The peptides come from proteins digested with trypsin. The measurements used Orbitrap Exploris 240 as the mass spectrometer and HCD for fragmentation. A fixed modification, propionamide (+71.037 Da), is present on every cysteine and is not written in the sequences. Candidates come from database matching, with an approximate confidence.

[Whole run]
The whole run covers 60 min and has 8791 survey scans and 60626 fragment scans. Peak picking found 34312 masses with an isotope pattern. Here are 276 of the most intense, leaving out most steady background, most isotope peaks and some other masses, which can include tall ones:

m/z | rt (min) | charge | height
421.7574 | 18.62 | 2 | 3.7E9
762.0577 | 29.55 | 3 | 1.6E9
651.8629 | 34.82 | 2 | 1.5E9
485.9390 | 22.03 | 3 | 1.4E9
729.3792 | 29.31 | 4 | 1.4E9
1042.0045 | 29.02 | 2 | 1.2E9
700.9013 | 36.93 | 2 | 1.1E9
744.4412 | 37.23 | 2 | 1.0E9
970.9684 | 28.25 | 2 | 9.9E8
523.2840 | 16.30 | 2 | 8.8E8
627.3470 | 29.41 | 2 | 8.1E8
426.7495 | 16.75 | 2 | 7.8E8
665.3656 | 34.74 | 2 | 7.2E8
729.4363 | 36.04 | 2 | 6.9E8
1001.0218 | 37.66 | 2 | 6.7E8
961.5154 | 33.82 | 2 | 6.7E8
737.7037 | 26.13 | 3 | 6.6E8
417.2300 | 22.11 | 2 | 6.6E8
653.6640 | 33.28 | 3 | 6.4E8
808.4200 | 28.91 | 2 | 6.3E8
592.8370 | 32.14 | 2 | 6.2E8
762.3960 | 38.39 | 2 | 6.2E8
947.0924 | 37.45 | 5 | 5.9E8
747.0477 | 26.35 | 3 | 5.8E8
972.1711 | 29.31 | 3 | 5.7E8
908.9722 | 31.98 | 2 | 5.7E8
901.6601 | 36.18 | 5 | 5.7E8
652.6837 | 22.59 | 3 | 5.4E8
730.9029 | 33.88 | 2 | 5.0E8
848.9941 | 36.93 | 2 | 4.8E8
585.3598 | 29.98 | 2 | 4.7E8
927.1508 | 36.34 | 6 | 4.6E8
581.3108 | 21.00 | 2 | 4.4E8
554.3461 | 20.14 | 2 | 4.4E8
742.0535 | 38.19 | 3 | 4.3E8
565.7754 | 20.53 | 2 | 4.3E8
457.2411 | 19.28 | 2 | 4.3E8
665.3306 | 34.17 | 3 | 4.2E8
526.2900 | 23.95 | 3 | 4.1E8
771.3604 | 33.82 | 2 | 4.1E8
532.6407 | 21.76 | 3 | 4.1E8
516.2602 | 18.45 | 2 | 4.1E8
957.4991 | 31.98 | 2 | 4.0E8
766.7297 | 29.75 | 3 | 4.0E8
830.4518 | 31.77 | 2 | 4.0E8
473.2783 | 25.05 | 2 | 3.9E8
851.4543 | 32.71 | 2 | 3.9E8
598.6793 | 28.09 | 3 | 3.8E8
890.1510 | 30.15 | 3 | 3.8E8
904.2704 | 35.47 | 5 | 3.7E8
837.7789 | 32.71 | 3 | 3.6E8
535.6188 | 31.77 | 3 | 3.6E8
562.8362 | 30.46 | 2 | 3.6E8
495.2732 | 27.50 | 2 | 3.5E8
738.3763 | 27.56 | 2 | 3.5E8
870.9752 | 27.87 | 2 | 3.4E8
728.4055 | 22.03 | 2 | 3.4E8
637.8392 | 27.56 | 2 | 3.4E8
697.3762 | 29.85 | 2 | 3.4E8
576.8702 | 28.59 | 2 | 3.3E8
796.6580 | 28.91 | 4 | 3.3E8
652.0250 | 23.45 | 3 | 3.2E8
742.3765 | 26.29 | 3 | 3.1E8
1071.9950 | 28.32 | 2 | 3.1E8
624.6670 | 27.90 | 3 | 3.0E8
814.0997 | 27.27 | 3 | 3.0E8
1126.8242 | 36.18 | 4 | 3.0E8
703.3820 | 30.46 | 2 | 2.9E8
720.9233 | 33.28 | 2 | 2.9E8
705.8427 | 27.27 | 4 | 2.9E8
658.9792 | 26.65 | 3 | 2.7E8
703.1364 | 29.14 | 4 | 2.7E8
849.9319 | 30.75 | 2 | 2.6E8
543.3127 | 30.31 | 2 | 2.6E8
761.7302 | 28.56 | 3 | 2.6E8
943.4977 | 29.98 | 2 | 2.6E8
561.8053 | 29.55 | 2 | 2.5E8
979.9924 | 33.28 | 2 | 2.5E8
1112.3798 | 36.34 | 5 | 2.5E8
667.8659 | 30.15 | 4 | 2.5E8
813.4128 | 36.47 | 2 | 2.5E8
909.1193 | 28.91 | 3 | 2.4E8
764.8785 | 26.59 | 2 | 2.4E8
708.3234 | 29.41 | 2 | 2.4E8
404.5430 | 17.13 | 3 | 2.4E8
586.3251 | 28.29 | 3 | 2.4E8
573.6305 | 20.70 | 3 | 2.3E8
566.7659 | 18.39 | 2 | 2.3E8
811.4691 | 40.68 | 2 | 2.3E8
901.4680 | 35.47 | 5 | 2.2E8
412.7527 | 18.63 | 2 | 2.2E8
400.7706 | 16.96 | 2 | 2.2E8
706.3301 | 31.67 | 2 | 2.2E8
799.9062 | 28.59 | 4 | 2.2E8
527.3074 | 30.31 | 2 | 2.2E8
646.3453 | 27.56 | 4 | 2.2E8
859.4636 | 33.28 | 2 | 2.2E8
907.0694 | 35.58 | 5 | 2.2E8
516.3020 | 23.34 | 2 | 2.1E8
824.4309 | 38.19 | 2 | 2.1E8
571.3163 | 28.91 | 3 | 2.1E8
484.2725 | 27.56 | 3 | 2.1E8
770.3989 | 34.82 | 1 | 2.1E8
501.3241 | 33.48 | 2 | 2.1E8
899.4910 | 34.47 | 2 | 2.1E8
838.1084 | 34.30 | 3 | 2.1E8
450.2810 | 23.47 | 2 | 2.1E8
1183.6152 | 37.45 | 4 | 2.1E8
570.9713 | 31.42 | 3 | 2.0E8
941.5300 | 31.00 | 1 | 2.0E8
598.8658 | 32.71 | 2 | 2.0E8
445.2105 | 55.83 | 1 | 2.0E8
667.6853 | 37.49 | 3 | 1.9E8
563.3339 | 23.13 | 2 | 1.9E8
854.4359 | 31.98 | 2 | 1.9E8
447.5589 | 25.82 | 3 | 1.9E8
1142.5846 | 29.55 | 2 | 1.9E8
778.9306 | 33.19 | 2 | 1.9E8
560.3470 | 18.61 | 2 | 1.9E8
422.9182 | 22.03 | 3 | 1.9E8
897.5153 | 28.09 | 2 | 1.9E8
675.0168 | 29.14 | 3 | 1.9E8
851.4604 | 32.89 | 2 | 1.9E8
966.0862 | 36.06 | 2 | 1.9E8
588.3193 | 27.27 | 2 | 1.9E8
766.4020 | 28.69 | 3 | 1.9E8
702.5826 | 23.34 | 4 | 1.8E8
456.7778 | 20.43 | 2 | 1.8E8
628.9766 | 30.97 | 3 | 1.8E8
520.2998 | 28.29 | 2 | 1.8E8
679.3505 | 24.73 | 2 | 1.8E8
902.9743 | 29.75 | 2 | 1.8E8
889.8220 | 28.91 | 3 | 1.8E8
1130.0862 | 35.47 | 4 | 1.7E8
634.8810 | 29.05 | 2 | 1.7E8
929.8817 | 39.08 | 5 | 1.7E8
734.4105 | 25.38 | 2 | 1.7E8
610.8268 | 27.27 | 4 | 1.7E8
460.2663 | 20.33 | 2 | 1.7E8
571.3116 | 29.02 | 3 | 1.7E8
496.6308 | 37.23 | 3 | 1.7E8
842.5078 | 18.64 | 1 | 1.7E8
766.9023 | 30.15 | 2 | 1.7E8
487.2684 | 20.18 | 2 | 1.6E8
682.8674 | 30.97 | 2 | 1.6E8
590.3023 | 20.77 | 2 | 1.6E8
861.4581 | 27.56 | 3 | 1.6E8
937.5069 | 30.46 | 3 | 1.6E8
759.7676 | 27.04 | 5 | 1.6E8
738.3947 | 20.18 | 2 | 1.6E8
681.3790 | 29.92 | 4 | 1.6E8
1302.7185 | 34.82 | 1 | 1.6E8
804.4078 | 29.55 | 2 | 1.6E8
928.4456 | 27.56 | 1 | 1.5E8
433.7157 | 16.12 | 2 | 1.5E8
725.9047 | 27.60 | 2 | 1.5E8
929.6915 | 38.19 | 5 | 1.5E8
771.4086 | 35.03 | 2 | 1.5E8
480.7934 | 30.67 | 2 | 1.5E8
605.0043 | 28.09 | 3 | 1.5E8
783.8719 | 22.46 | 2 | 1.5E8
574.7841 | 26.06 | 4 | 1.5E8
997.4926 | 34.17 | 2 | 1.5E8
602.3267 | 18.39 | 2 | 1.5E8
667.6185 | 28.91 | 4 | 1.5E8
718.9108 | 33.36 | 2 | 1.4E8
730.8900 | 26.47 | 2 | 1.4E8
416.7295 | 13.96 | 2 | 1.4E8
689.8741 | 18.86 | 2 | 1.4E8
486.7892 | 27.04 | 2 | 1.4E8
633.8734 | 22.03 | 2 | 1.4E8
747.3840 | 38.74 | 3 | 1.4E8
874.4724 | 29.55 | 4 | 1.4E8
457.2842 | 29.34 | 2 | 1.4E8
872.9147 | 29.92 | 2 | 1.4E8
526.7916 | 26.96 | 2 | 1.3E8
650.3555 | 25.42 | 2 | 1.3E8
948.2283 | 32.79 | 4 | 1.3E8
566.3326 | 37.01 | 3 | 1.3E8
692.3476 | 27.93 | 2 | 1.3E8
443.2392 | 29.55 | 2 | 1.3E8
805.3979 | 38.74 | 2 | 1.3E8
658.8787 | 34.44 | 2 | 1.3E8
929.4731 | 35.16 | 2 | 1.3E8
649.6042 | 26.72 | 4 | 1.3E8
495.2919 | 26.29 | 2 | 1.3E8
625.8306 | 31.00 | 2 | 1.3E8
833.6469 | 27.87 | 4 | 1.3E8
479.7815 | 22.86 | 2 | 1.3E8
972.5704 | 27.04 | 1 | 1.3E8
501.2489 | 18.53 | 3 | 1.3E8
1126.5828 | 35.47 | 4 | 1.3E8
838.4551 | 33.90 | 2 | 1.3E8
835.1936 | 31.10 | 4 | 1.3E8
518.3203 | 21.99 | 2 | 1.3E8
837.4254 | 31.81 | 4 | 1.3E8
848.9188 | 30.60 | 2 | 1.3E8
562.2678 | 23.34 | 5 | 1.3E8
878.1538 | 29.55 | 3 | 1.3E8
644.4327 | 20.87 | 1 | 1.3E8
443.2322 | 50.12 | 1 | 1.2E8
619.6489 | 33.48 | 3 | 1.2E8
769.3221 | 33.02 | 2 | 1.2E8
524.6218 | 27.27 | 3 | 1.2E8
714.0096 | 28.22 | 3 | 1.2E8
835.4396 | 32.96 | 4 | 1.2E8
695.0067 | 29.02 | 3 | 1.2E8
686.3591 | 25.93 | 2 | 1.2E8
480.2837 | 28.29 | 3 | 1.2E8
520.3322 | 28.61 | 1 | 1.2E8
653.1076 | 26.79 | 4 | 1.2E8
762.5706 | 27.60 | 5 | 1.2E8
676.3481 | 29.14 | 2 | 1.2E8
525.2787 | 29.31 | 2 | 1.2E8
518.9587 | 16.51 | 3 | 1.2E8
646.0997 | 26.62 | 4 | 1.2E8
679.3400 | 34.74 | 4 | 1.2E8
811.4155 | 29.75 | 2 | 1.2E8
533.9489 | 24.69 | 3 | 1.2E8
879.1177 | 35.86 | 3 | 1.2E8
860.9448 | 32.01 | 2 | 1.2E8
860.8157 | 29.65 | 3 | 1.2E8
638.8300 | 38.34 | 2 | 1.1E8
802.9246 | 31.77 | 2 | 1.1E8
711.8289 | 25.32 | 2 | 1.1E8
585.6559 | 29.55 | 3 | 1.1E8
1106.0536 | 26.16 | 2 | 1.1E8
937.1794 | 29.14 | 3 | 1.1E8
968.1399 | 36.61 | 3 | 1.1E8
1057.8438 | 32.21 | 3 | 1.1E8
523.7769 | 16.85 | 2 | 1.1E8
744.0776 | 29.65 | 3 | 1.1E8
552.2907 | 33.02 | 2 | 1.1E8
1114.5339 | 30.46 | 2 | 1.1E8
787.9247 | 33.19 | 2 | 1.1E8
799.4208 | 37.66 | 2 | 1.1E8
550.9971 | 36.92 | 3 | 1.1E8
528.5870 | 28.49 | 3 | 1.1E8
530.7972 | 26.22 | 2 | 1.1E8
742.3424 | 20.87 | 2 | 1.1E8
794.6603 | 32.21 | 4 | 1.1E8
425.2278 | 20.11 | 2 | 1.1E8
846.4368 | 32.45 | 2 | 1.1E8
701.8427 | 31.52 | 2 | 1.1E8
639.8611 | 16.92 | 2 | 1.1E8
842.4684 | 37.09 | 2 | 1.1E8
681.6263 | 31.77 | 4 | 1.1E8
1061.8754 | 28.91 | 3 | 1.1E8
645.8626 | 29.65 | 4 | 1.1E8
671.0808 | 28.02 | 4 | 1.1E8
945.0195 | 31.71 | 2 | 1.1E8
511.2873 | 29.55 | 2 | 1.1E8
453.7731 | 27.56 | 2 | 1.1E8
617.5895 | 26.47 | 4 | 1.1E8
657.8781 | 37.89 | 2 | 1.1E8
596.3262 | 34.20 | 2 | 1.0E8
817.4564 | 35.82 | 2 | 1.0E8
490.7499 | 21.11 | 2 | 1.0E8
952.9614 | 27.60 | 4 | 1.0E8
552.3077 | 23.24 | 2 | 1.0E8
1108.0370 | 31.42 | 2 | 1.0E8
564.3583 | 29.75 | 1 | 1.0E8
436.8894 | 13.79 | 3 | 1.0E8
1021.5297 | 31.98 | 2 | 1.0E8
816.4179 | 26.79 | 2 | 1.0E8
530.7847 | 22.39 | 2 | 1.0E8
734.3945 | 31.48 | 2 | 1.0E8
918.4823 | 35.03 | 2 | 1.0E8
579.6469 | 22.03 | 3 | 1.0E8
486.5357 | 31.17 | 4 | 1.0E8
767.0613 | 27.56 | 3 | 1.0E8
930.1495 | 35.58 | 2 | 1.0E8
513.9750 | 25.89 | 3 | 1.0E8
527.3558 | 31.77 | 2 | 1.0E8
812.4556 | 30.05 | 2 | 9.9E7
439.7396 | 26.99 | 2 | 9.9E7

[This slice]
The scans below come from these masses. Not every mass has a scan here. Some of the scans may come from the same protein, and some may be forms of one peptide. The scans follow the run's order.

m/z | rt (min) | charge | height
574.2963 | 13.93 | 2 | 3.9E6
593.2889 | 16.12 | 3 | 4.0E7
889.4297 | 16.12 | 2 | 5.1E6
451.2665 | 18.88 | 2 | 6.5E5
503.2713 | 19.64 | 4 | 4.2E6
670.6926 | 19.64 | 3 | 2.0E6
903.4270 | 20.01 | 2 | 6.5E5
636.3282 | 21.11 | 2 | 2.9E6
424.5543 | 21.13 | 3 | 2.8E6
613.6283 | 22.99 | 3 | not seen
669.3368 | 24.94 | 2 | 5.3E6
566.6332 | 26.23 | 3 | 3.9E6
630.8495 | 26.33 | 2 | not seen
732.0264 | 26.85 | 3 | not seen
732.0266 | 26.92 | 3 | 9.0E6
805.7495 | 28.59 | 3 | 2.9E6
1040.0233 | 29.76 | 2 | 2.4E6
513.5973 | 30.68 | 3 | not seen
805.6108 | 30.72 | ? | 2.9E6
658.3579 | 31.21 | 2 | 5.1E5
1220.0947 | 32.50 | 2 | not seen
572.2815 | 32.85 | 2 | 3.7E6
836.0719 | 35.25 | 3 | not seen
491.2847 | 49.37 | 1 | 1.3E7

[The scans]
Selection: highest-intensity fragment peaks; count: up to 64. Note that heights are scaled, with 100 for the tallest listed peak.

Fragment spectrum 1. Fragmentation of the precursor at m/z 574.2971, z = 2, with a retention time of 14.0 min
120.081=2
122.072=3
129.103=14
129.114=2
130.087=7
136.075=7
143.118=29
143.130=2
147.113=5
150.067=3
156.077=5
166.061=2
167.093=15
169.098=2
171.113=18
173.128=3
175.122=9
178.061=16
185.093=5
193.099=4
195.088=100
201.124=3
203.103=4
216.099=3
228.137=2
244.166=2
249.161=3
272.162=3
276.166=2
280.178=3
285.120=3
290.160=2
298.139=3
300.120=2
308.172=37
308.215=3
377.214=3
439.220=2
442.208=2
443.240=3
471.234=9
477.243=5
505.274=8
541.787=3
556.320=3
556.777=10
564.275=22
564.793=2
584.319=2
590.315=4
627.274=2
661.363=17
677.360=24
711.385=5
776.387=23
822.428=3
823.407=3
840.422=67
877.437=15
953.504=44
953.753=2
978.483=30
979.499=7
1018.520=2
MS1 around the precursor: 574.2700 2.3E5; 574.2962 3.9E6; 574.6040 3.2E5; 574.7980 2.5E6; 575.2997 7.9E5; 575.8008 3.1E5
Peptide candidates:
1) GHIYISGSASR (very strong)
Fragment ions:
  129.114 imm. R
  136.075 imm. Y
  167.093 a2+
  173.128 internal-IS-CO
  175.122 y1+
  195.088 b2+
  201.124 internal-IS
  216.099 internal-GSA
  280.178 a3+
  290.160 b3-H2O+
  308.172 b3+
  443.240 a4+
  471.234 b4+
  477.243 y5+
  564.275 y6+
  584.319 b5+
  677.360 y7+
  840.422 y8+
  953.504 y9+

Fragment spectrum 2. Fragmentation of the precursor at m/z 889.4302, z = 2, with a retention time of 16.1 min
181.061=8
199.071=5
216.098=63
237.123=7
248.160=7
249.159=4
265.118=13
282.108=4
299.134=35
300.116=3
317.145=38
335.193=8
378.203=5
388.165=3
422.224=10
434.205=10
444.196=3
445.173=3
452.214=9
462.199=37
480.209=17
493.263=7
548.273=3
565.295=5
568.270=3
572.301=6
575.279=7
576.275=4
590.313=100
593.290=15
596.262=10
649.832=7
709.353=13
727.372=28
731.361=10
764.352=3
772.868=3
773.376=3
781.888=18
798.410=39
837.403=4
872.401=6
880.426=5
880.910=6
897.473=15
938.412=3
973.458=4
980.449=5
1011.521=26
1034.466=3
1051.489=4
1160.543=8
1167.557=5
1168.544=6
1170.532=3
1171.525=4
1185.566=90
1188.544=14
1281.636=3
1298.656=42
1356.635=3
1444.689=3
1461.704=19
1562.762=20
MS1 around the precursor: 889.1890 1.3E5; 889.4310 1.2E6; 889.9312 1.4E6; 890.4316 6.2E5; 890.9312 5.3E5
Peptide candidates:
1) SQTYICNVAHPASSTK (very strong)
Fragment ions:
  199.071 b2-NH3+
  216.098 b2+
  237.123 internal-TY-CO
  248.160 y2+
  265.118 internal-TY
  299.134 b3-H2O+
  300.116 b3-NH3+
  317.145 b3+
  335.193 y3+
  378.203 internal-TYI
  388.165 internal-CNV
  422.224 y4+
  452.214 a4+
  462.199 b4-H2O+
  480.209 b4+
  493.263 y5+
  565.295 a5+
  572.301 y6-H2O+
  575.279 b5-H2O+
  590.313 y6+
  593.290 b5+
  649.832 y12++
  727.372 y7+
  731.361 y13++
  773.376 y14-NH3++
  781.888 y14++
  798.410 y8+
  837.403 y15-NH3++
  880.426 precursor-H2O++
  880.910 precursor-NH3++
  897.473 y9+
  980.449 b8+
  1011.521 y10+
  1034.466 b9-NH3+
  1051.489 b9+
  1160.543 a10+
  1167.557 y11-H2O+
  1168.544 y11-NH3+
  1170.532 b10-H2O+
  1171.525 b10-NH3+
  1185.566 y11+
  1188.544 b10+
  1281.636 y12-NH3+
  1298.656 y12+
  1356.635 b12+
  1444.689 y13-NH3+
  1461.704 y13+
  1562.762 y14+

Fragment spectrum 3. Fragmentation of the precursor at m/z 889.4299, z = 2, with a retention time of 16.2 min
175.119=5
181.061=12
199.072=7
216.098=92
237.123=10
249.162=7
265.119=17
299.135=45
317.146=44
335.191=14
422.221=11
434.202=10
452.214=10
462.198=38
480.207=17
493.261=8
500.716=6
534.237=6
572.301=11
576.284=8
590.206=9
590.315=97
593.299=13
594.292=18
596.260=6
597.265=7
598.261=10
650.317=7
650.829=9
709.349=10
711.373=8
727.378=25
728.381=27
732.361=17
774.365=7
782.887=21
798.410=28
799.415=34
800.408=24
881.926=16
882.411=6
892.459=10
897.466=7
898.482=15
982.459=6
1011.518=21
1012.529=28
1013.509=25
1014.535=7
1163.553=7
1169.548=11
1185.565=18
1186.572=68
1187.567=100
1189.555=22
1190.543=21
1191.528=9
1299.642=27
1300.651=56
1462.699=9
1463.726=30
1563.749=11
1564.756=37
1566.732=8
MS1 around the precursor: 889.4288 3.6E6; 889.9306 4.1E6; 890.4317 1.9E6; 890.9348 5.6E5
The same precursor as scan 2 and at about the same time. Recurring here: that scan's y4+, y5+, y6+, y7+, y8+, y9+, y10+ and y11+.
Peptide candidates:
1) SQTYICNVAHPASSTK (very strong)
Fragment ions:
  199.072 b2-NH3+
  216.098 b2+
  299.135 b3-H2O+
  317.146 b3+
  335.191 y3+
  422.221 y4+
  452.214 a4+
  462.198 b4-H2O+
  480.207 b4+
  493.261 y5+
  572.301 y6-H2O+
  590.315 y6+
  593.299 b5+
  727.378 y7+
  798.410 y8+
  897.466 y9+
  1011.518 y10+
  1185.565 y11+

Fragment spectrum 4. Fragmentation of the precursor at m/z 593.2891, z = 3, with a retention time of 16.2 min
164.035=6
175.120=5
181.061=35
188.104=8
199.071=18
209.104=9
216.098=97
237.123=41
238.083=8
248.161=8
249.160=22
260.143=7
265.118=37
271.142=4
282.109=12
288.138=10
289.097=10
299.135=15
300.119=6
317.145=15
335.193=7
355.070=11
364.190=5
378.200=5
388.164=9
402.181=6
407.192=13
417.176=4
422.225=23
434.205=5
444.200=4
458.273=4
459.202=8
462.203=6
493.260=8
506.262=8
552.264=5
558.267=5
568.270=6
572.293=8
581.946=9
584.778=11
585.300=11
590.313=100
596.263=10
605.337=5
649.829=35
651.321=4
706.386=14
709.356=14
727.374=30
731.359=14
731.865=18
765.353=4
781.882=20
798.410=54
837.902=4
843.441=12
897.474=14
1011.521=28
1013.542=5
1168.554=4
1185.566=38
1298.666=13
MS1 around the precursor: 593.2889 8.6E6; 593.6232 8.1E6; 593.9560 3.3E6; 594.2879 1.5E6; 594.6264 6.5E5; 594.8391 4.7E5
Same neutral mass as scan 3, in a different charge state and at about the same time. The peaks in common include that scan's y4+, y5+, y6+, y7+, y8+, y9+, y10+ and y11+.
Peptide candidates:
1) SQTYICNVAHPASSTK (very strong)
Fragment ions:
  188.104 a2+
  199.071 b2-NH3+
  209.104 internal-AH
  216.098 b2+
  237.123 internal-TY-CO
  248.161 y2+
  260.143 internal-IC-CO
  265.118 internal-TY
  288.138 internal-IC
  289.097 internal-CN
  299.135 b3-H2O+
  300.119 b3-NH3+
  317.145 b3+
  335.193 y3+
  364.190 y7++
  378.200 internal-TYI
  388.164 internal-CNV
  402.181 internal-ICN
  422.225 y4+
  459.202 internal-CNVA
  462.203 b4-H2O+
  493.260 y5+
  506.262 y10++
  584.778 y11-NH3++
  590.313 y6+
  649.829 y12++
  709.356 y7-H2O+
  727.374 y7+
  731.359 y13++
  731.865 y13++ isotope
  781.882 y14++
  798.410 y8+
  897.474 y9+
  1011.521 y10+
  1168.554 y11-NH3+
  1185.566 y11+
  1298.666 y12+

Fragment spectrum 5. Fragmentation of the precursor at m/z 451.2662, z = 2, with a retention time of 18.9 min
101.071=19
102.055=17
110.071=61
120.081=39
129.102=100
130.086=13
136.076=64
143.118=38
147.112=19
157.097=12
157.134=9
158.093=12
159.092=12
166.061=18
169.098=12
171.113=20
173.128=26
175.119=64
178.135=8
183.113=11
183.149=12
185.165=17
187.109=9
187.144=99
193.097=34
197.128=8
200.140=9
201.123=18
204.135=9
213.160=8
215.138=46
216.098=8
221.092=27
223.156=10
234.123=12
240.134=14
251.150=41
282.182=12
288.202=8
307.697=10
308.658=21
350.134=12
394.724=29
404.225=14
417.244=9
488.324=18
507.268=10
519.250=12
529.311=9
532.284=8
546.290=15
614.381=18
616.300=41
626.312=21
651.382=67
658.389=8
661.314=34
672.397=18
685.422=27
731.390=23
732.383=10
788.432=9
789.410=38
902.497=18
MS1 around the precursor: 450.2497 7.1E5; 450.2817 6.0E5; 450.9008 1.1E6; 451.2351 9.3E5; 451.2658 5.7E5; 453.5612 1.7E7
Peptide candidates:
1) LHYLSLR (strong)
Fragment ions:
  110.071 imm. H
  136.076 imm. Y
  158.093 y1-NH3+
  175.119 y1+
  223.156 a2+
  251.150 b2+
  288.202 y2+
  394.724 y6++
  488.324 y4+
  651.382 y5+
  788.432 y6+
Apparently also in the isolation window: VGYELKDEIER (3+), giving b2+ 157.097, y3+ 417.244, y4+ 546.290, y5+ 661.314, y6+ 789.410, y7+ 902.497

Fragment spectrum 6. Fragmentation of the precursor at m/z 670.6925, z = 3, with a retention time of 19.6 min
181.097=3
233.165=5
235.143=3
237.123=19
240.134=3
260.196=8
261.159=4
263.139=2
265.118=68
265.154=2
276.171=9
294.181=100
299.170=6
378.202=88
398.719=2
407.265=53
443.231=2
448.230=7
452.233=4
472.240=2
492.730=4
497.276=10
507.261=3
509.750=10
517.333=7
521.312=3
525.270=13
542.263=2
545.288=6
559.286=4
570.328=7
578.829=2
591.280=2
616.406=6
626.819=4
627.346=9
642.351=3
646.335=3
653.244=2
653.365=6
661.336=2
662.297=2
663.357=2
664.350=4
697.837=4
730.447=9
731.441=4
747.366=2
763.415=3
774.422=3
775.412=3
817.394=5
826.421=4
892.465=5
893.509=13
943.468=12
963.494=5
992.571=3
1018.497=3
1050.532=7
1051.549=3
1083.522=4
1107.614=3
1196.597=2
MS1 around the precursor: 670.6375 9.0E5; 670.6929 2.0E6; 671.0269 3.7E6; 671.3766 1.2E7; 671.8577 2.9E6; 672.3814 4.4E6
Peptide candidates:
1) YQRPTKEDVYNVGTVLK (very strong)
Fragment ions:
  260.196 y2+
  443.231 b7-H2O++
  448.230 b3+
  452.233 b7++
  509.750 b8++
  517.333 y5+
  545.288 b4+
  559.286 b9++
  616.406 y6+
  646.335 b5+
  697.837 b11++
  730.447 y7+
  747.366 b12++
  774.422 b6+
  817.394 b14-H2O++
  826.421 b14++
  893.509 y8+
  992.571 y9+
  1018.497 b8+
  1107.614 y10+
Apparently also in the isolation window: TGMSAEVTIESSK (2+), giving y6+ 664.350, y7+ 763.415, y8+ 892.465, y9+ 963.494, y10+ 1050.532

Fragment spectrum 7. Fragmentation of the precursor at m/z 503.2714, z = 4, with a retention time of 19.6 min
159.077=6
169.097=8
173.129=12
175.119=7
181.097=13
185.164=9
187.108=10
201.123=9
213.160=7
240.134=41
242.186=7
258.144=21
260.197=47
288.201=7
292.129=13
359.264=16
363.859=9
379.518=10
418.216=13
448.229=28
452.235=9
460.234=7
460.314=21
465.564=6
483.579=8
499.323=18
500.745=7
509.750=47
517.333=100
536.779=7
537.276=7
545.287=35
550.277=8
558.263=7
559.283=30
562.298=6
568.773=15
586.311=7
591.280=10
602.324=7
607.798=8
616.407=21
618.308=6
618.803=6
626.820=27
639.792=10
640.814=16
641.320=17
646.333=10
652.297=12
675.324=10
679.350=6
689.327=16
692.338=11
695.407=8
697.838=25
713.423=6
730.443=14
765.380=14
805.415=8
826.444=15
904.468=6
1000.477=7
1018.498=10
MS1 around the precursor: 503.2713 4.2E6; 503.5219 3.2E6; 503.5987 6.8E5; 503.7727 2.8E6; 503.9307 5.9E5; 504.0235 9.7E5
The same neutral mass as scan 6, at another charge and at about the same time. The peaks in common include that scan's b8+, b8++, b9++, b11++, y2+, y5+, y6+ and y7+.
Peptide candidates:
1) YQRPTKEDVYNVGTVLK (very strong)
Fragment ions:
  159.077 internal-GT
  173.129 internal-TV-CO
  185.164 internal-VL-CO
  201.123 internal-TV
  213.160 internal-VL
  240.134 internal-KE-H2O
  242.186 y2-H2O+
  258.144 internal-KE
  260.197 y2+
  292.129 b2+
  359.264 y3+
  448.229 b3+
  452.235 b7++
  460.314 y4+
  465.564 b11+++
  499.323 y5-H2O+
  500.745 b8-H2O++
  509.750 b8++
  517.333 y5+
  545.287 b4+
  550.277 b9-H2O++
  559.283 b9++
  616.407 y6+
  640.814 b10++
  641.320 b10++ isotope
  646.333 b5+
  689.327 b11-NH3++
  697.838 b11++
  713.423 y7-NH3+
  730.443 y7+
  1000.477 b8-H2O+
  1018.498 b8+

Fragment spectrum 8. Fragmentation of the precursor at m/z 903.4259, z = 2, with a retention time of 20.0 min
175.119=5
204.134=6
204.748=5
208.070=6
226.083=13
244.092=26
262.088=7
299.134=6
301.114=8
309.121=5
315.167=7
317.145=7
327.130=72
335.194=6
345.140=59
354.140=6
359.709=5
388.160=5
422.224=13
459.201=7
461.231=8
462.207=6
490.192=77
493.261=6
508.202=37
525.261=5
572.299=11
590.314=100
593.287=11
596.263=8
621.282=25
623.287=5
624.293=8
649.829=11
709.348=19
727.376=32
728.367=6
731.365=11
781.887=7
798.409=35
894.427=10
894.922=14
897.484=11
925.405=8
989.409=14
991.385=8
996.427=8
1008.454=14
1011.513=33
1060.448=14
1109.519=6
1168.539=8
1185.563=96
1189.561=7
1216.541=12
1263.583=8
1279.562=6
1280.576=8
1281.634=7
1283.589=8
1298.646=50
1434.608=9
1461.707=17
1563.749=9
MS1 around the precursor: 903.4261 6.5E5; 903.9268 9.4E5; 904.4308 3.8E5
Relative to scan 2, this peptide measures about 27.99 Da heavier. Recurring here: scan 2's y9+, y10+, y11+, y12+, y12++, y13+, y13++ and y14++. Moved by the same mass: scan 2's b2+ to 244.092, b3+ to 345.140, b4+ to 508.202, b5+ to 621.282, b8+ to 1008.454.
Peptide candidates:
1) [Formyl]-SQTYICNVAHPASSTK (strong)
Fragment ions:
  226.083 b2-H2O+
  244.092 b2+
  317.145 a3+
  327.130 b3-H2O+
  335.194 y3+
  345.140 b3+
  422.224 y4+
  459.201 internal-CNVA
  490.192 b4-H2O+
  493.261 y5+
  508.202 b4+
  572.299 y6-H2O+
  590.314 y6+
  593.287 y11++
  621.282 b5+
  649.829 y12++
  727.376 y7+
  731.365 y13++
  781.887 y14++
  798.409 y8+
  894.427 precursor-H2O++
  894.922 precursor-NH3++
  897.484 y9+
  1008.454 b8+
  1011.513 y10+
  1168.539 y11-NH3+
  1185.563 y11+
  1216.541 b10+
  1281.634 y12-NH3+
  1298.646 y12+
  1461.707 y13+

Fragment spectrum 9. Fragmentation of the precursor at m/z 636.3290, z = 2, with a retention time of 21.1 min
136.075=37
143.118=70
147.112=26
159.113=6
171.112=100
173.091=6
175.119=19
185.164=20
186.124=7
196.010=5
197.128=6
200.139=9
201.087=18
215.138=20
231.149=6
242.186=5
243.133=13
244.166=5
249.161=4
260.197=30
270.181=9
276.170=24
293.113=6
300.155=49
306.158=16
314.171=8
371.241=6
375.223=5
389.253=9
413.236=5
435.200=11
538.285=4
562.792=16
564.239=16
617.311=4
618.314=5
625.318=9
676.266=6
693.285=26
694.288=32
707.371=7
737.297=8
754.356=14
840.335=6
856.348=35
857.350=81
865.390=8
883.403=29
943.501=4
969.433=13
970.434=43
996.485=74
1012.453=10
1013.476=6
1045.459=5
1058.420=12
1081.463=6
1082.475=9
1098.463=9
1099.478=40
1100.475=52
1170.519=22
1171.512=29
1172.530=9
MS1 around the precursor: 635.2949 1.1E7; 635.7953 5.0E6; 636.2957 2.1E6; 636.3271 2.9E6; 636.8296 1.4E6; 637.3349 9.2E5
Peptide candidates:
1) FKLEESYDLK (very strong)
Fragment ions:
  136.075 imm. Y
  147.112 y1+
  242.186 y2-H2O+
  260.197 y2+
  276.170 b2+
  371.241 b3-H2O+
  375.223 y3+
  389.253 b3+
  538.285 y4+
  562.792 y9++
  625.318 y5+
  754.356 y6+
  865.390 y7-H2O+
  883.403 y7+
  996.485 y8+
  1012.453 b8+
Apparently also in the isolation window: VAELYEEEMR (2+), giving b2+ 171.112, y1+ 175.119, b3+ 300.155, y2+ 306.158, b4+ 413.236, y3+ 435.200, y4+ 564.239, y5+ 693.285, y6+ 856.348, y7+ 969.433

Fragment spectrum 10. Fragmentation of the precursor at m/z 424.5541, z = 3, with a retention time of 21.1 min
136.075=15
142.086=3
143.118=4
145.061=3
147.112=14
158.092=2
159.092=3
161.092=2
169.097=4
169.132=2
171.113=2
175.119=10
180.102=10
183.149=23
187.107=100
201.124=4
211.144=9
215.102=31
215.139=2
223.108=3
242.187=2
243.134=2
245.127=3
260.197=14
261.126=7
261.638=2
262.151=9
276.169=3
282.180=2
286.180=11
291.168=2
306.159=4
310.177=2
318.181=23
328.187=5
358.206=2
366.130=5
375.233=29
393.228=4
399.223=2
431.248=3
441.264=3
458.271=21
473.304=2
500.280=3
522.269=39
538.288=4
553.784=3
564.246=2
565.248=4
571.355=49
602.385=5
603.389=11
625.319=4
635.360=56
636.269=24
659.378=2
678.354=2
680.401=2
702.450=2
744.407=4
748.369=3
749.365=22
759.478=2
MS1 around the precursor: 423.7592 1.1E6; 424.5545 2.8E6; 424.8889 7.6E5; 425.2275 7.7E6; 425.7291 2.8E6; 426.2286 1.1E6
Same neutral mass as scan 9, in a different charge state and at about the same time. The peaks in common include that scan's b2+, y1+, y2+, y4+ and y5+.
Peptide candidates:
1) FKLEESYDLK (strong)
Fragment ions:
  136.075 imm. Y
  147.112 y1+
  242.187 y2-H2O+
  260.197 y2+
  276.169 b2+
  538.288 y4+
  553.784 y9-H2O++
  625.319 y5+

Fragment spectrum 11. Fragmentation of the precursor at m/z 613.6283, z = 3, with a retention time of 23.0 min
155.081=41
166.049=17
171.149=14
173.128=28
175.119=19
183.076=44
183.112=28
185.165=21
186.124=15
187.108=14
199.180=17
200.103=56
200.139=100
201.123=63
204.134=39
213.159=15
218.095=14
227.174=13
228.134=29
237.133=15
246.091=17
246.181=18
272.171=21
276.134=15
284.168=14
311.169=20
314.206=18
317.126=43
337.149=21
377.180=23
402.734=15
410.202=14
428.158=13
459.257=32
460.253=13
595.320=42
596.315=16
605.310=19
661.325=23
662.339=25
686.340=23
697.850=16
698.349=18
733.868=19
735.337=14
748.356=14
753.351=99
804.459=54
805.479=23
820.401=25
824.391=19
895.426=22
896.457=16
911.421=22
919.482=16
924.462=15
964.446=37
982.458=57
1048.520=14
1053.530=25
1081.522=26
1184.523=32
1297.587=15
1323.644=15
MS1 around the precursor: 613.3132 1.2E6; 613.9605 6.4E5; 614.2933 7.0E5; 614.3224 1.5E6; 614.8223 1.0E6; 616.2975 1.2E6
Peptide candidates:
1) AQCAAFQEDPDKFLGK (strong)
Fragment ions:
  183.076 b2-NH3+
  186.124 y2-H2O+
  187.108 y2-NH3+
  200.103 b2+
  204.134 y2+
  317.126 internal-CAA
  402.734 y7++
  428.158 b4-NH3+
  460.253 y8++
  662.339 y11++
  697.850 y12++
  698.349 y12++ isotope
  804.459 y7+
  820.401 y14++
  919.482 y8+
  1048.520 y9+
  1323.644 y11+

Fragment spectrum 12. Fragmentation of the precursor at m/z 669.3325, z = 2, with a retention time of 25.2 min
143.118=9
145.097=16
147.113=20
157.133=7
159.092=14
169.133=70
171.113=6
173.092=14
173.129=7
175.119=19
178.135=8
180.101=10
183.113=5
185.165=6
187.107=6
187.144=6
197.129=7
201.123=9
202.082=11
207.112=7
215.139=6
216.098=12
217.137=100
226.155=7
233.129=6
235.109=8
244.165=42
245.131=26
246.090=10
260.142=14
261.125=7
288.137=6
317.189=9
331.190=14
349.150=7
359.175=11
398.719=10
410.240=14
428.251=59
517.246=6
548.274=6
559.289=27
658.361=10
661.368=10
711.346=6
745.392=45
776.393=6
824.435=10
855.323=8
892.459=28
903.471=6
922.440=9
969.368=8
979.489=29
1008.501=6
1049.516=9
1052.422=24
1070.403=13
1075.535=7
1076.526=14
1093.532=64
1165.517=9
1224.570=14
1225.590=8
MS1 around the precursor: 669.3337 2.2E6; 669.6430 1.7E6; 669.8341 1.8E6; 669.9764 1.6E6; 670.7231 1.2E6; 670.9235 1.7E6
Peptide candidates:
1) IMNSFSVMPSPK (very strong)
Fragment ions:
  147.113 y1+
  187.107 internal-SV
  202.082 internal-NS
  207.112 internal-SF-CO
  217.137 a2+
  226.155 y2-H2O+
  235.109 internal-SF
  244.165 y2+
  245.131 b2+
  246.090 internal-MN
  349.150 internal-NSF
  359.175 b3+
  410.240 y4-H2O+
  428.251 y4+
  559.289 y5+
  658.361 y6+
  745.392 y7+
  892.459 y8+
  979.489 y9+
  1093.532 y10+
  1224.570 y11+

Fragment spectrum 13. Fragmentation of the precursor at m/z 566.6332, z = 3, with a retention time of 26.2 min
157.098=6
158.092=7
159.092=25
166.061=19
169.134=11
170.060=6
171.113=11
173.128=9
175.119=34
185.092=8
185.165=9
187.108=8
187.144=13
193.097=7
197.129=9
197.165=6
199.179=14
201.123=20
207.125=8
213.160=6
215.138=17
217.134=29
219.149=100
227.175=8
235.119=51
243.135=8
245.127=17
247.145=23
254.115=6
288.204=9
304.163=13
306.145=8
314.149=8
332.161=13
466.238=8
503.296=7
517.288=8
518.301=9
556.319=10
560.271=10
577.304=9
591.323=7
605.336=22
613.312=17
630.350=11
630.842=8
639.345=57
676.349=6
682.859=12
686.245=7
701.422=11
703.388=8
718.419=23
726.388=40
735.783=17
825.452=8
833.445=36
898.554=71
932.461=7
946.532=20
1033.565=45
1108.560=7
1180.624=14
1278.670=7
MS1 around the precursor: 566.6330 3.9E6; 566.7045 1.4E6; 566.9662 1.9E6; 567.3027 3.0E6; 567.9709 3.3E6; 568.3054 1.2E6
Peptide candidates:
1) FVSSPFSLDLSNTKR (very strong)
Fragment ions:
  157.098 internal-SP-CO
  158.092 y1-NH3+
  173.128 internal-SL-CO
  175.119 y1+
  185.092 internal-SP
  187.108 internal-VS
  201.123 internal-SL
  217.134 internal-PF-CO
  219.149 a2+
  245.127 internal-PF
  247.145 b2+
  314.149 internal-SPF-H2O
  332.161 internal-SPF
  517.288 y9++
  518.301 y4+
  560.271 internal-PFSLD
  605.336 y5+
  630.350 y11-H2O++
  630.842 y11-NH3++
  639.345 y11++
  682.859 y12++
  718.419 y6+
  726.388 y13++
  833.445 y7+
  946.532 y8+
  1033.565 y9+
  1180.624 y10+

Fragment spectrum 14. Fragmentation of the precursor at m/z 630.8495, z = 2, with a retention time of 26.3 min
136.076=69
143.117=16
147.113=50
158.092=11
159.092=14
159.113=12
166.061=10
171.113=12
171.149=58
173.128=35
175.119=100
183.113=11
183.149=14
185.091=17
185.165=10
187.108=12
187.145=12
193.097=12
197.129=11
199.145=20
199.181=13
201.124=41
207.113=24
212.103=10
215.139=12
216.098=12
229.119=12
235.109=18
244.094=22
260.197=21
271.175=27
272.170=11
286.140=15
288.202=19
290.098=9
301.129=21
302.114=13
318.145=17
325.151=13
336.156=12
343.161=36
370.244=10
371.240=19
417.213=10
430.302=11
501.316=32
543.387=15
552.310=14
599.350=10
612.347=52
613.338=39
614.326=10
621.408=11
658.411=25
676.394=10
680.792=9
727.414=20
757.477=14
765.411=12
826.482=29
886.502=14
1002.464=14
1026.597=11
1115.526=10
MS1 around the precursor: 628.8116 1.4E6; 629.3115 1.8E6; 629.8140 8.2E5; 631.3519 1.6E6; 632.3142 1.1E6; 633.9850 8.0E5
Peptide candidates:
1) SFTVVQDIPVR (very strong)
Fragment ions:
  158.092 y1-NH3+
  175.119 y1+
  207.113 a2+
  235.109 b2+
  318.145 b3-H2O+
  336.156 b3+
  343.161 internal-VQD
  371.240 y3+
  417.213 b4-H2O+
  599.350 y5+
  727.414 y6+
  826.482 y7+
  1026.597 y9+

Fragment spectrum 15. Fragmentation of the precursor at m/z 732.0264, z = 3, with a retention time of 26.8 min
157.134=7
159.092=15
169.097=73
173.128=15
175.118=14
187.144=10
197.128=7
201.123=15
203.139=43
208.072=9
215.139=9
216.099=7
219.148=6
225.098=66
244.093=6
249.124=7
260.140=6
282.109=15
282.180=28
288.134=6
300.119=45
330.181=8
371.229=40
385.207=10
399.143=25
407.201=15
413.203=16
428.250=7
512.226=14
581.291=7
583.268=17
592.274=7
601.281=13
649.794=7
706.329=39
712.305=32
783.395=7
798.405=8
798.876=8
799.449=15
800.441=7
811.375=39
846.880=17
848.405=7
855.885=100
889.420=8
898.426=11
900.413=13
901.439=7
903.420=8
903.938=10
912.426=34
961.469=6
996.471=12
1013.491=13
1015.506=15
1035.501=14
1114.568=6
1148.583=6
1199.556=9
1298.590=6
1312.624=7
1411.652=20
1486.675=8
Peptide candidates:
1) SHCIAEVKEDDLPSDLPALA (very strong)
Fragment ions:
  169.097 internal-PA
  203.139 y2+
  225.098 b2+
  282.109 internal-PSD-H2O
  282.180 internal-LPA
  300.119 internal-PSD
  371.229 y4+
  399.143 b3+
  413.203 internal-DLPS
  428.250 internal-AEVK
  512.226 b4+
  581.291 internal-PSDLPA
  583.268 b5+
  592.274 b10++
  706.329 b12++
  712.305 b6+
  811.375 b7+
  846.880 b15-H2O++
  855.885 b15++
  903.420 b16-H2O++
  912.426 b16++
  996.471 b18++
  1411.652 b12+

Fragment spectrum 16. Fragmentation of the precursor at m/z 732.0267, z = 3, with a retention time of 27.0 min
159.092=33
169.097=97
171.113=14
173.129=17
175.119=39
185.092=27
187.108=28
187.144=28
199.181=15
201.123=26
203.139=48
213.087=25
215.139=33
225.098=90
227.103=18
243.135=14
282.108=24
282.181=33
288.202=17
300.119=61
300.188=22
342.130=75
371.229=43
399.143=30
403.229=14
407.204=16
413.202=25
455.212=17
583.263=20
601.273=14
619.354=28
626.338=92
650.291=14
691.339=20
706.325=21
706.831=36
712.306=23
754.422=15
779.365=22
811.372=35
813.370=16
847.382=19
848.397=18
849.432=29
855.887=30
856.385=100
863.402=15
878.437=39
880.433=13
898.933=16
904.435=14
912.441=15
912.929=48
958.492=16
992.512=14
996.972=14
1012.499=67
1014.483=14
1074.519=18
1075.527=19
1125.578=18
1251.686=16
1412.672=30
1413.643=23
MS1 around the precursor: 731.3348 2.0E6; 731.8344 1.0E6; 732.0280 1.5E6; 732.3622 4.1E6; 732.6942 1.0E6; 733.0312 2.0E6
Same precursor as scan 15 and at about the same time. The peaks in common include scan 15's b3+, b5+, b6+, b7+, b12++, b15++, y2+ and y4+.
Peptide candidates:
1) SHCIAEVKEDDLPSDLPALA (strong)
Fragment ions:
  203.139 y2+
  225.098 b2+
  371.229 y4+
  399.143 b3+
  583.263 b5+
  706.325 b12++
  706.831 b12++ isotope
  712.306 b6+
  811.372 b7+
  847.382 b15-NH3++
  855.887 b15++

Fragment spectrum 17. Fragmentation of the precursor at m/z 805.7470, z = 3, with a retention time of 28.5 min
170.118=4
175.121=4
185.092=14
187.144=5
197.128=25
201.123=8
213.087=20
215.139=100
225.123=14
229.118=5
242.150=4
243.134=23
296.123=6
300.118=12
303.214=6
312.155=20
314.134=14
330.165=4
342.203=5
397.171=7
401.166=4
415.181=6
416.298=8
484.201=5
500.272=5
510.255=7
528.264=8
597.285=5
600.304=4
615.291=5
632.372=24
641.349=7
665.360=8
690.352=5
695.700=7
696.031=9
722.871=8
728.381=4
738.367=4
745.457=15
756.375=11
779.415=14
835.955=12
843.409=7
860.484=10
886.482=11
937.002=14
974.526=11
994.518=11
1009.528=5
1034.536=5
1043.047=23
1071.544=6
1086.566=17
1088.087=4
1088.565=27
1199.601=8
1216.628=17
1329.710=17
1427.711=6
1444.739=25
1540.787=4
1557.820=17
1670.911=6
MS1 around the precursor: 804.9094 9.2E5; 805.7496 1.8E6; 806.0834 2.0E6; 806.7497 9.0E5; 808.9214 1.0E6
Peptide candidates:
1) EISPDTTLLDLQNNDISELRK as its M+1 isotope (strong)
From: Biglycan (Bgn, P28653)
Fragment ions:
  185.092 internal-SP
  201.123 internal-IS
  213.087 internal-PD
  215.139 a2+
  225.123 b2-H2O+
  229.118 internal-LD
  242.150 internal-LQ
  243.134 b2+
  296.123 internal-PDT-H2O
  300.118 internal-SPD
  303.214 y2+
  312.155 b3-H2O+
  314.134 internal-PDT
  330.165 b3+
  342.203 internal-LLD
  401.166 internal-SPDT
  415.181 internal-PDTT
  416.298 y3+
  528.264 internal-PDTTL
  600.304 y10-NH3++
  632.372 y5+
  641.349 internal-PDTTLL
  665.360 y11++
  695.700 y18+++
  696.031 y18+++ isotope
  722.871 y12++
  745.457 y6+
  779.415 y13++
  835.955 y14++
  860.484 y7+
  886.482 y15++
  937.002 y16++
  974.526 y8+
  994.518 y17++
  1034.536 y18-NH3++
  1043.047 y18++
  1071.544 y9-NH3+
  1086.566 y19++
  1088.565 y9+
  1199.601 y10-NH3+
  1216.628 y10+
  1329.710 y11+
  1427.711 y12-NH3+
  1444.739 y12+
  1540.787 y13-NH3+
  1557.820 y13+
  1670.911 y14+

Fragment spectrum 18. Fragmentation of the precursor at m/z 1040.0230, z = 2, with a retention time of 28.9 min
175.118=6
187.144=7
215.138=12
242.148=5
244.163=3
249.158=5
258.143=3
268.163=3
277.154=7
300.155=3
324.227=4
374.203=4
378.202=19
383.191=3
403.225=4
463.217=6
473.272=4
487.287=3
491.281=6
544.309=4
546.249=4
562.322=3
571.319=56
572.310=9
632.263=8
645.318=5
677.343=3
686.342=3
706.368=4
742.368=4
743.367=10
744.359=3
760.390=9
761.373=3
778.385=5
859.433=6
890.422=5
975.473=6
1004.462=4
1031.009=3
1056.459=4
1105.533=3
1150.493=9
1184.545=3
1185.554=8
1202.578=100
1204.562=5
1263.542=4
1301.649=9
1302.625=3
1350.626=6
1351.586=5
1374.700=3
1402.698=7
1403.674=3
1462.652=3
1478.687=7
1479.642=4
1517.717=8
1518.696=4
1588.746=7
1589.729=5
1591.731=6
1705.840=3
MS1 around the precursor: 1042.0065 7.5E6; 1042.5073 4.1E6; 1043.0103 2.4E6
Peptide candidates:
1) TLYLADTVPTNFGDPAGAQK (very strong)
Fragment ions:
  187.144 a2+
  215.138 b2+
  249.158 internal-LY-CO
  258.143 y2-NH3+
  277.154 internal-LY
  300.155 internal-LAD
  378.202 b3+
  403.225 y4+
  463.217 internal-YLAD
  473.272 b4-H2O+
  491.281 b4+
  544.309 b5-H2O+
  562.322 b5+
  571.319 y6+
  632.263 internal-PTNFGD
  677.343 b6+
  686.342 y7+
  743.367 y8+
  760.390 b7-H2O+
  778.385 b7+
  890.422 y9+
  1004.462 y10+
  1031.009 precursor-H2O++
  1105.533 y11+
  1185.554 y12-NH3+
  1202.578 y12+
  1301.649 y13+
  1402.698 y14+
  1517.717 y15+
  1588.746 y16+

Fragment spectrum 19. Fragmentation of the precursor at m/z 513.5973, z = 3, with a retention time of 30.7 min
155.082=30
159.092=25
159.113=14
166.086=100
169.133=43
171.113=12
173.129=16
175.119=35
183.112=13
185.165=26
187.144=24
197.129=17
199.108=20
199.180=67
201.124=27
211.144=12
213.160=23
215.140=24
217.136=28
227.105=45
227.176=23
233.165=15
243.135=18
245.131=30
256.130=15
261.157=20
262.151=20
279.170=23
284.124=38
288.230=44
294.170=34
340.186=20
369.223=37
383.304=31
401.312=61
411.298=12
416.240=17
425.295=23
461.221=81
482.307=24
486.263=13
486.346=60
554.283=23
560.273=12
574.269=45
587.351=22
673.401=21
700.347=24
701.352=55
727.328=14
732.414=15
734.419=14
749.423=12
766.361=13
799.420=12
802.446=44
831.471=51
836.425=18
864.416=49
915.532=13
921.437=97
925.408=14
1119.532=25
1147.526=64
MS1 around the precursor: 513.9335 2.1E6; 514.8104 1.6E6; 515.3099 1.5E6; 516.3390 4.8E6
Peptide candidates:
1) RHPYFYGPELLF (very strong)
Fragment ions:
  166.086 y1+
  279.170 y2+
  284.124 internal-GPE
  294.170 b2+
  340.186 internal-PEL
  461.221 b7++
  554.283 b4+
  574.269 b9++
  701.352 b5+
  836.425 a6+
  864.416 b6+
  921.437 b7+
  1119.532 a9+
  1147.526 b9+

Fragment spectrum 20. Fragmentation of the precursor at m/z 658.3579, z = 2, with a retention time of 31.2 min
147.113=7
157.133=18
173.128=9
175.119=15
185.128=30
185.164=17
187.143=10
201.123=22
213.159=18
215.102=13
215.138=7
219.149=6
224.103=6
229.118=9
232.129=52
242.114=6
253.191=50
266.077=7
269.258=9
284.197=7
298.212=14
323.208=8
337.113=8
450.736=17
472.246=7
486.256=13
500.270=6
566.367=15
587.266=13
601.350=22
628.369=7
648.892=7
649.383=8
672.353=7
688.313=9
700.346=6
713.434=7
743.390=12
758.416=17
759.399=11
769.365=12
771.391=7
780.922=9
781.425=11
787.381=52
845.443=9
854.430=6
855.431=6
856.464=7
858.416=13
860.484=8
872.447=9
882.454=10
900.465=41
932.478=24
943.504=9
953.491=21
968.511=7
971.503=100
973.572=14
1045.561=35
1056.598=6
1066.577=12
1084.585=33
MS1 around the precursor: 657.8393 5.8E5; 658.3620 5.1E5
Peptide candidates:
1) DLDKDTVLALVN (very strong)
Fragment ions:
  157.133 internal-LA-CO
  185.128 internal-LA
  185.164 internal-VL-CO
  201.123 a2+
  213.159 internal-VL
  215.102 y2-NH3+
  229.118 b2+
  232.129 y2+
  284.197 internal-VLA
  298.212 internal-LAL
  450.736 b8++
  486.256 b9++
  587.266 b5+
  688.313 b6+
  769.365 b7-H2O+
  787.381 b7+
  882.454 b8-H2O+
  900.465 b8+
  943.504 a9+
  953.491 b9-H2O+
  971.503 b9+
  1056.598 a10+
  1066.577 b10-H2O+
  1084.585 b10+

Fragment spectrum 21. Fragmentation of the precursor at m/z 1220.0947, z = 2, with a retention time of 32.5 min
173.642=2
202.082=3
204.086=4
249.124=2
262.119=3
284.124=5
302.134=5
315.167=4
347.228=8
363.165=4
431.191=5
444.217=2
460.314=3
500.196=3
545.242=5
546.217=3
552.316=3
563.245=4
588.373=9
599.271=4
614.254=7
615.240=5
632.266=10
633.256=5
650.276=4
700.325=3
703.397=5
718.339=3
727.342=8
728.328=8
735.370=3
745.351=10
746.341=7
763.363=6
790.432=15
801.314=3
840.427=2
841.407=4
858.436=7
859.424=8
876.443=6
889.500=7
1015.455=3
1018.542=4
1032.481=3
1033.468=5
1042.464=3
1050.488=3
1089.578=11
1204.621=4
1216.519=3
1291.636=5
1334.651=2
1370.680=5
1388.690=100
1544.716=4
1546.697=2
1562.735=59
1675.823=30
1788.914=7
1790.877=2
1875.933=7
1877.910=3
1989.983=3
Peptide candidates:
1) EATFNSLLCPSDAEVSDQLSLK as its M+1 isotope (very strong)
Fragment ions:
  202.082 internal-NS
  249.124 internal-TF
  262.119 internal-FN
  284.124 b3-H2O+
  302.134 b3+
  315.167 internal-NSL
  347.228 y3+
  363.165 internal-TFN
  431.191 b4-H2O+
  460.314 y4+
  500.196 internal-PSDAE
  545.242 b5-H2O+
  546.217 b5-NH3+
  563.245 b5+
  588.373 y5+
  599.271 internal-PSDAEV
  632.266 b6-H2O+
  633.256 b6-NH3+
  650.276 b6+
  703.397 y6+
  735.370 a7+
  745.351 b7-H2O+
  746.341 b7-NH3+
  763.363 b7+
  790.432 y7+
  858.436 b8-H2O+
  859.424 b8-NH3+
  876.443 b8+
  889.500 y8+
  1018.542 y9+
  1032.481 b9-H2O+
  1033.468 b9-NH3+
  1050.488 b9+
  1089.578 y10+
  1291.636 y12+
  1370.680 y13-H2O+
  1388.690 y13+
  1544.716 y14-H2O+
  1562.735 y14+
  1675.823 y15+
  1788.914 y16+
  1875.933 y17+
  1989.983 y18+

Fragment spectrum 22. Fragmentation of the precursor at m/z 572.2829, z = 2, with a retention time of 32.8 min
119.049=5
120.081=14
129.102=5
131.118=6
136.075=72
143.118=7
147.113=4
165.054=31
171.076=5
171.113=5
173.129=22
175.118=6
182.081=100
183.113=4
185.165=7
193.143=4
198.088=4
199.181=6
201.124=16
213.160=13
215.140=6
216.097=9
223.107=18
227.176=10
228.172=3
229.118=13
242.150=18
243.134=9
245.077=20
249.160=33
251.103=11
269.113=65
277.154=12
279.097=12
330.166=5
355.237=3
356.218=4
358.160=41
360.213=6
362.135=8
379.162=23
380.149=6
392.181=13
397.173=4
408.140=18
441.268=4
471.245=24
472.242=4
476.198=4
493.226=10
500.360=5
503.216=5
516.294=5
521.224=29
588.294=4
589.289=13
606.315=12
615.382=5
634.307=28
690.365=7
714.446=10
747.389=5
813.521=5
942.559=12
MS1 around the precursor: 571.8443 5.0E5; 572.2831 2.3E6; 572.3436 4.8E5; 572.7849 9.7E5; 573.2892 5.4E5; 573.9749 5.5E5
Peptide candidates:
1) LYDELLQSY (very strong)
Fragment ions:
  136.075 imm. Y
  182.081 y1+
  198.088 internal-QS-H2O
  199.181 internal-LL-CO
  215.140 internal-EL-CO
  216.097 internal-QS
  227.176 internal-LL
  242.150 internal-LQ
  243.134 internal-EL
  245.077 internal-DE
  249.160 a2+
  251.103 y2-H2O+
  269.113 y2+
  277.154 b2+
  279.097 internal-YD
  356.218 internal-ELL
  358.160 internal-DEL
  379.162 y3-H2O+
  380.149 y3-NH3+
  392.181 b3+
  397.173 y3+
  408.140 internal-YDE
  471.245 internal-DELL
  493.226 y4-NH3+
  503.216 b4-H2O+
  521.224 b4+
  606.315 y5-NH3+
  634.307 b5+
  747.389 b6+

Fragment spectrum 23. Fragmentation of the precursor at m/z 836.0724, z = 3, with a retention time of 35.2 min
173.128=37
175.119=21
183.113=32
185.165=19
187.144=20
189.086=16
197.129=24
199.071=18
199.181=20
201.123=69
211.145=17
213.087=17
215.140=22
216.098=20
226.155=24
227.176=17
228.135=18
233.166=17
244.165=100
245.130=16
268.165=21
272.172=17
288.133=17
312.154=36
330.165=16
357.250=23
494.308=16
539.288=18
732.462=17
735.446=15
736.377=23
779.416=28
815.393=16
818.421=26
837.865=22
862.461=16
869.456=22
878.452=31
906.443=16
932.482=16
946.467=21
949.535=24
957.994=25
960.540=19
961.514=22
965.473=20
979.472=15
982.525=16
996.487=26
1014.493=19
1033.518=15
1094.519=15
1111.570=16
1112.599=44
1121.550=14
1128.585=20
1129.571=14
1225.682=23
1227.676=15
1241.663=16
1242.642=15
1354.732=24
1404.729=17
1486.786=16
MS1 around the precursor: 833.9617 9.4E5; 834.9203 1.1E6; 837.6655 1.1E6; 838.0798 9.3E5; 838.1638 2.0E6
Peptide candidates:
1) LSEWTSADMMELYDVQLHLPK (very strong)
Fragment ions:
  173.128 a2+
  183.113 b2-H2O+
  201.123 b2+
  226.155 y2-H2O+
  244.165 y2+
  312.154 b3-H2O+
  330.165 b3+
  357.250 y3+
  494.308 y4+
  735.446 y6+
  949.535 y8+
  1112.599 y9+
  1225.682 y10+
  1354.732 y11+

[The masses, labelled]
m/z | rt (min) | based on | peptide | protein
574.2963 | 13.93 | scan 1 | GHIYISGSASR | -
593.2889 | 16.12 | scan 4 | SQTYICNVAHPASSTK | -
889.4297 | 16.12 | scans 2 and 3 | SQTYICNVAHPASSTK | -
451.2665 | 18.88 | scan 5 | LHYLSLR | -
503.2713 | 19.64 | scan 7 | YQRPTKEDVYNVGTVLK | -
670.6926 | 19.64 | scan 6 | YQRPTKEDVYNVGTVLK | -
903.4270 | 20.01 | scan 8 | [Formyl]-SQTYICNVAHPASSTK | -
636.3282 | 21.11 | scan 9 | FKLEESYDLK | -
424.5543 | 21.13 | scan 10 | FKLEESYDLK | -
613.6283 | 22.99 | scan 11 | AQCAAFQEDPDKFLGK | -
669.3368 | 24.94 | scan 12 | IMNSFSVMPSPK | -
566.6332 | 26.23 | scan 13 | FVSSPFSLDLSNTKR | -
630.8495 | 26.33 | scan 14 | SFTVVQDIPVR | -
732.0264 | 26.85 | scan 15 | SHCIAEVKEDDLPSDLPALA | -
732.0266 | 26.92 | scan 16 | SHCIAEVKEDDLPSDLPALA | -
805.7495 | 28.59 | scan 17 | EISPDTTLLDLQNNDISELRK as its M+1 isotope | Bgn
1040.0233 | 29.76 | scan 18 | TLYLADTVPTNFGDPAGAQK | -
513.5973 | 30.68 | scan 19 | RHPYFYGPELLF | -
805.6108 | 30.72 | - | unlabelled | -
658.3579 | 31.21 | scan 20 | DLDKDTVLALVN | -
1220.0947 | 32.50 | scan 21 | EATFNSLLCPSDAEVSDQLSLK as its M+1 isotope | -
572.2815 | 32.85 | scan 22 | LYDELLQSY | -
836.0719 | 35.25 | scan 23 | LSEWTSADMMELYDVQLHLPK | -
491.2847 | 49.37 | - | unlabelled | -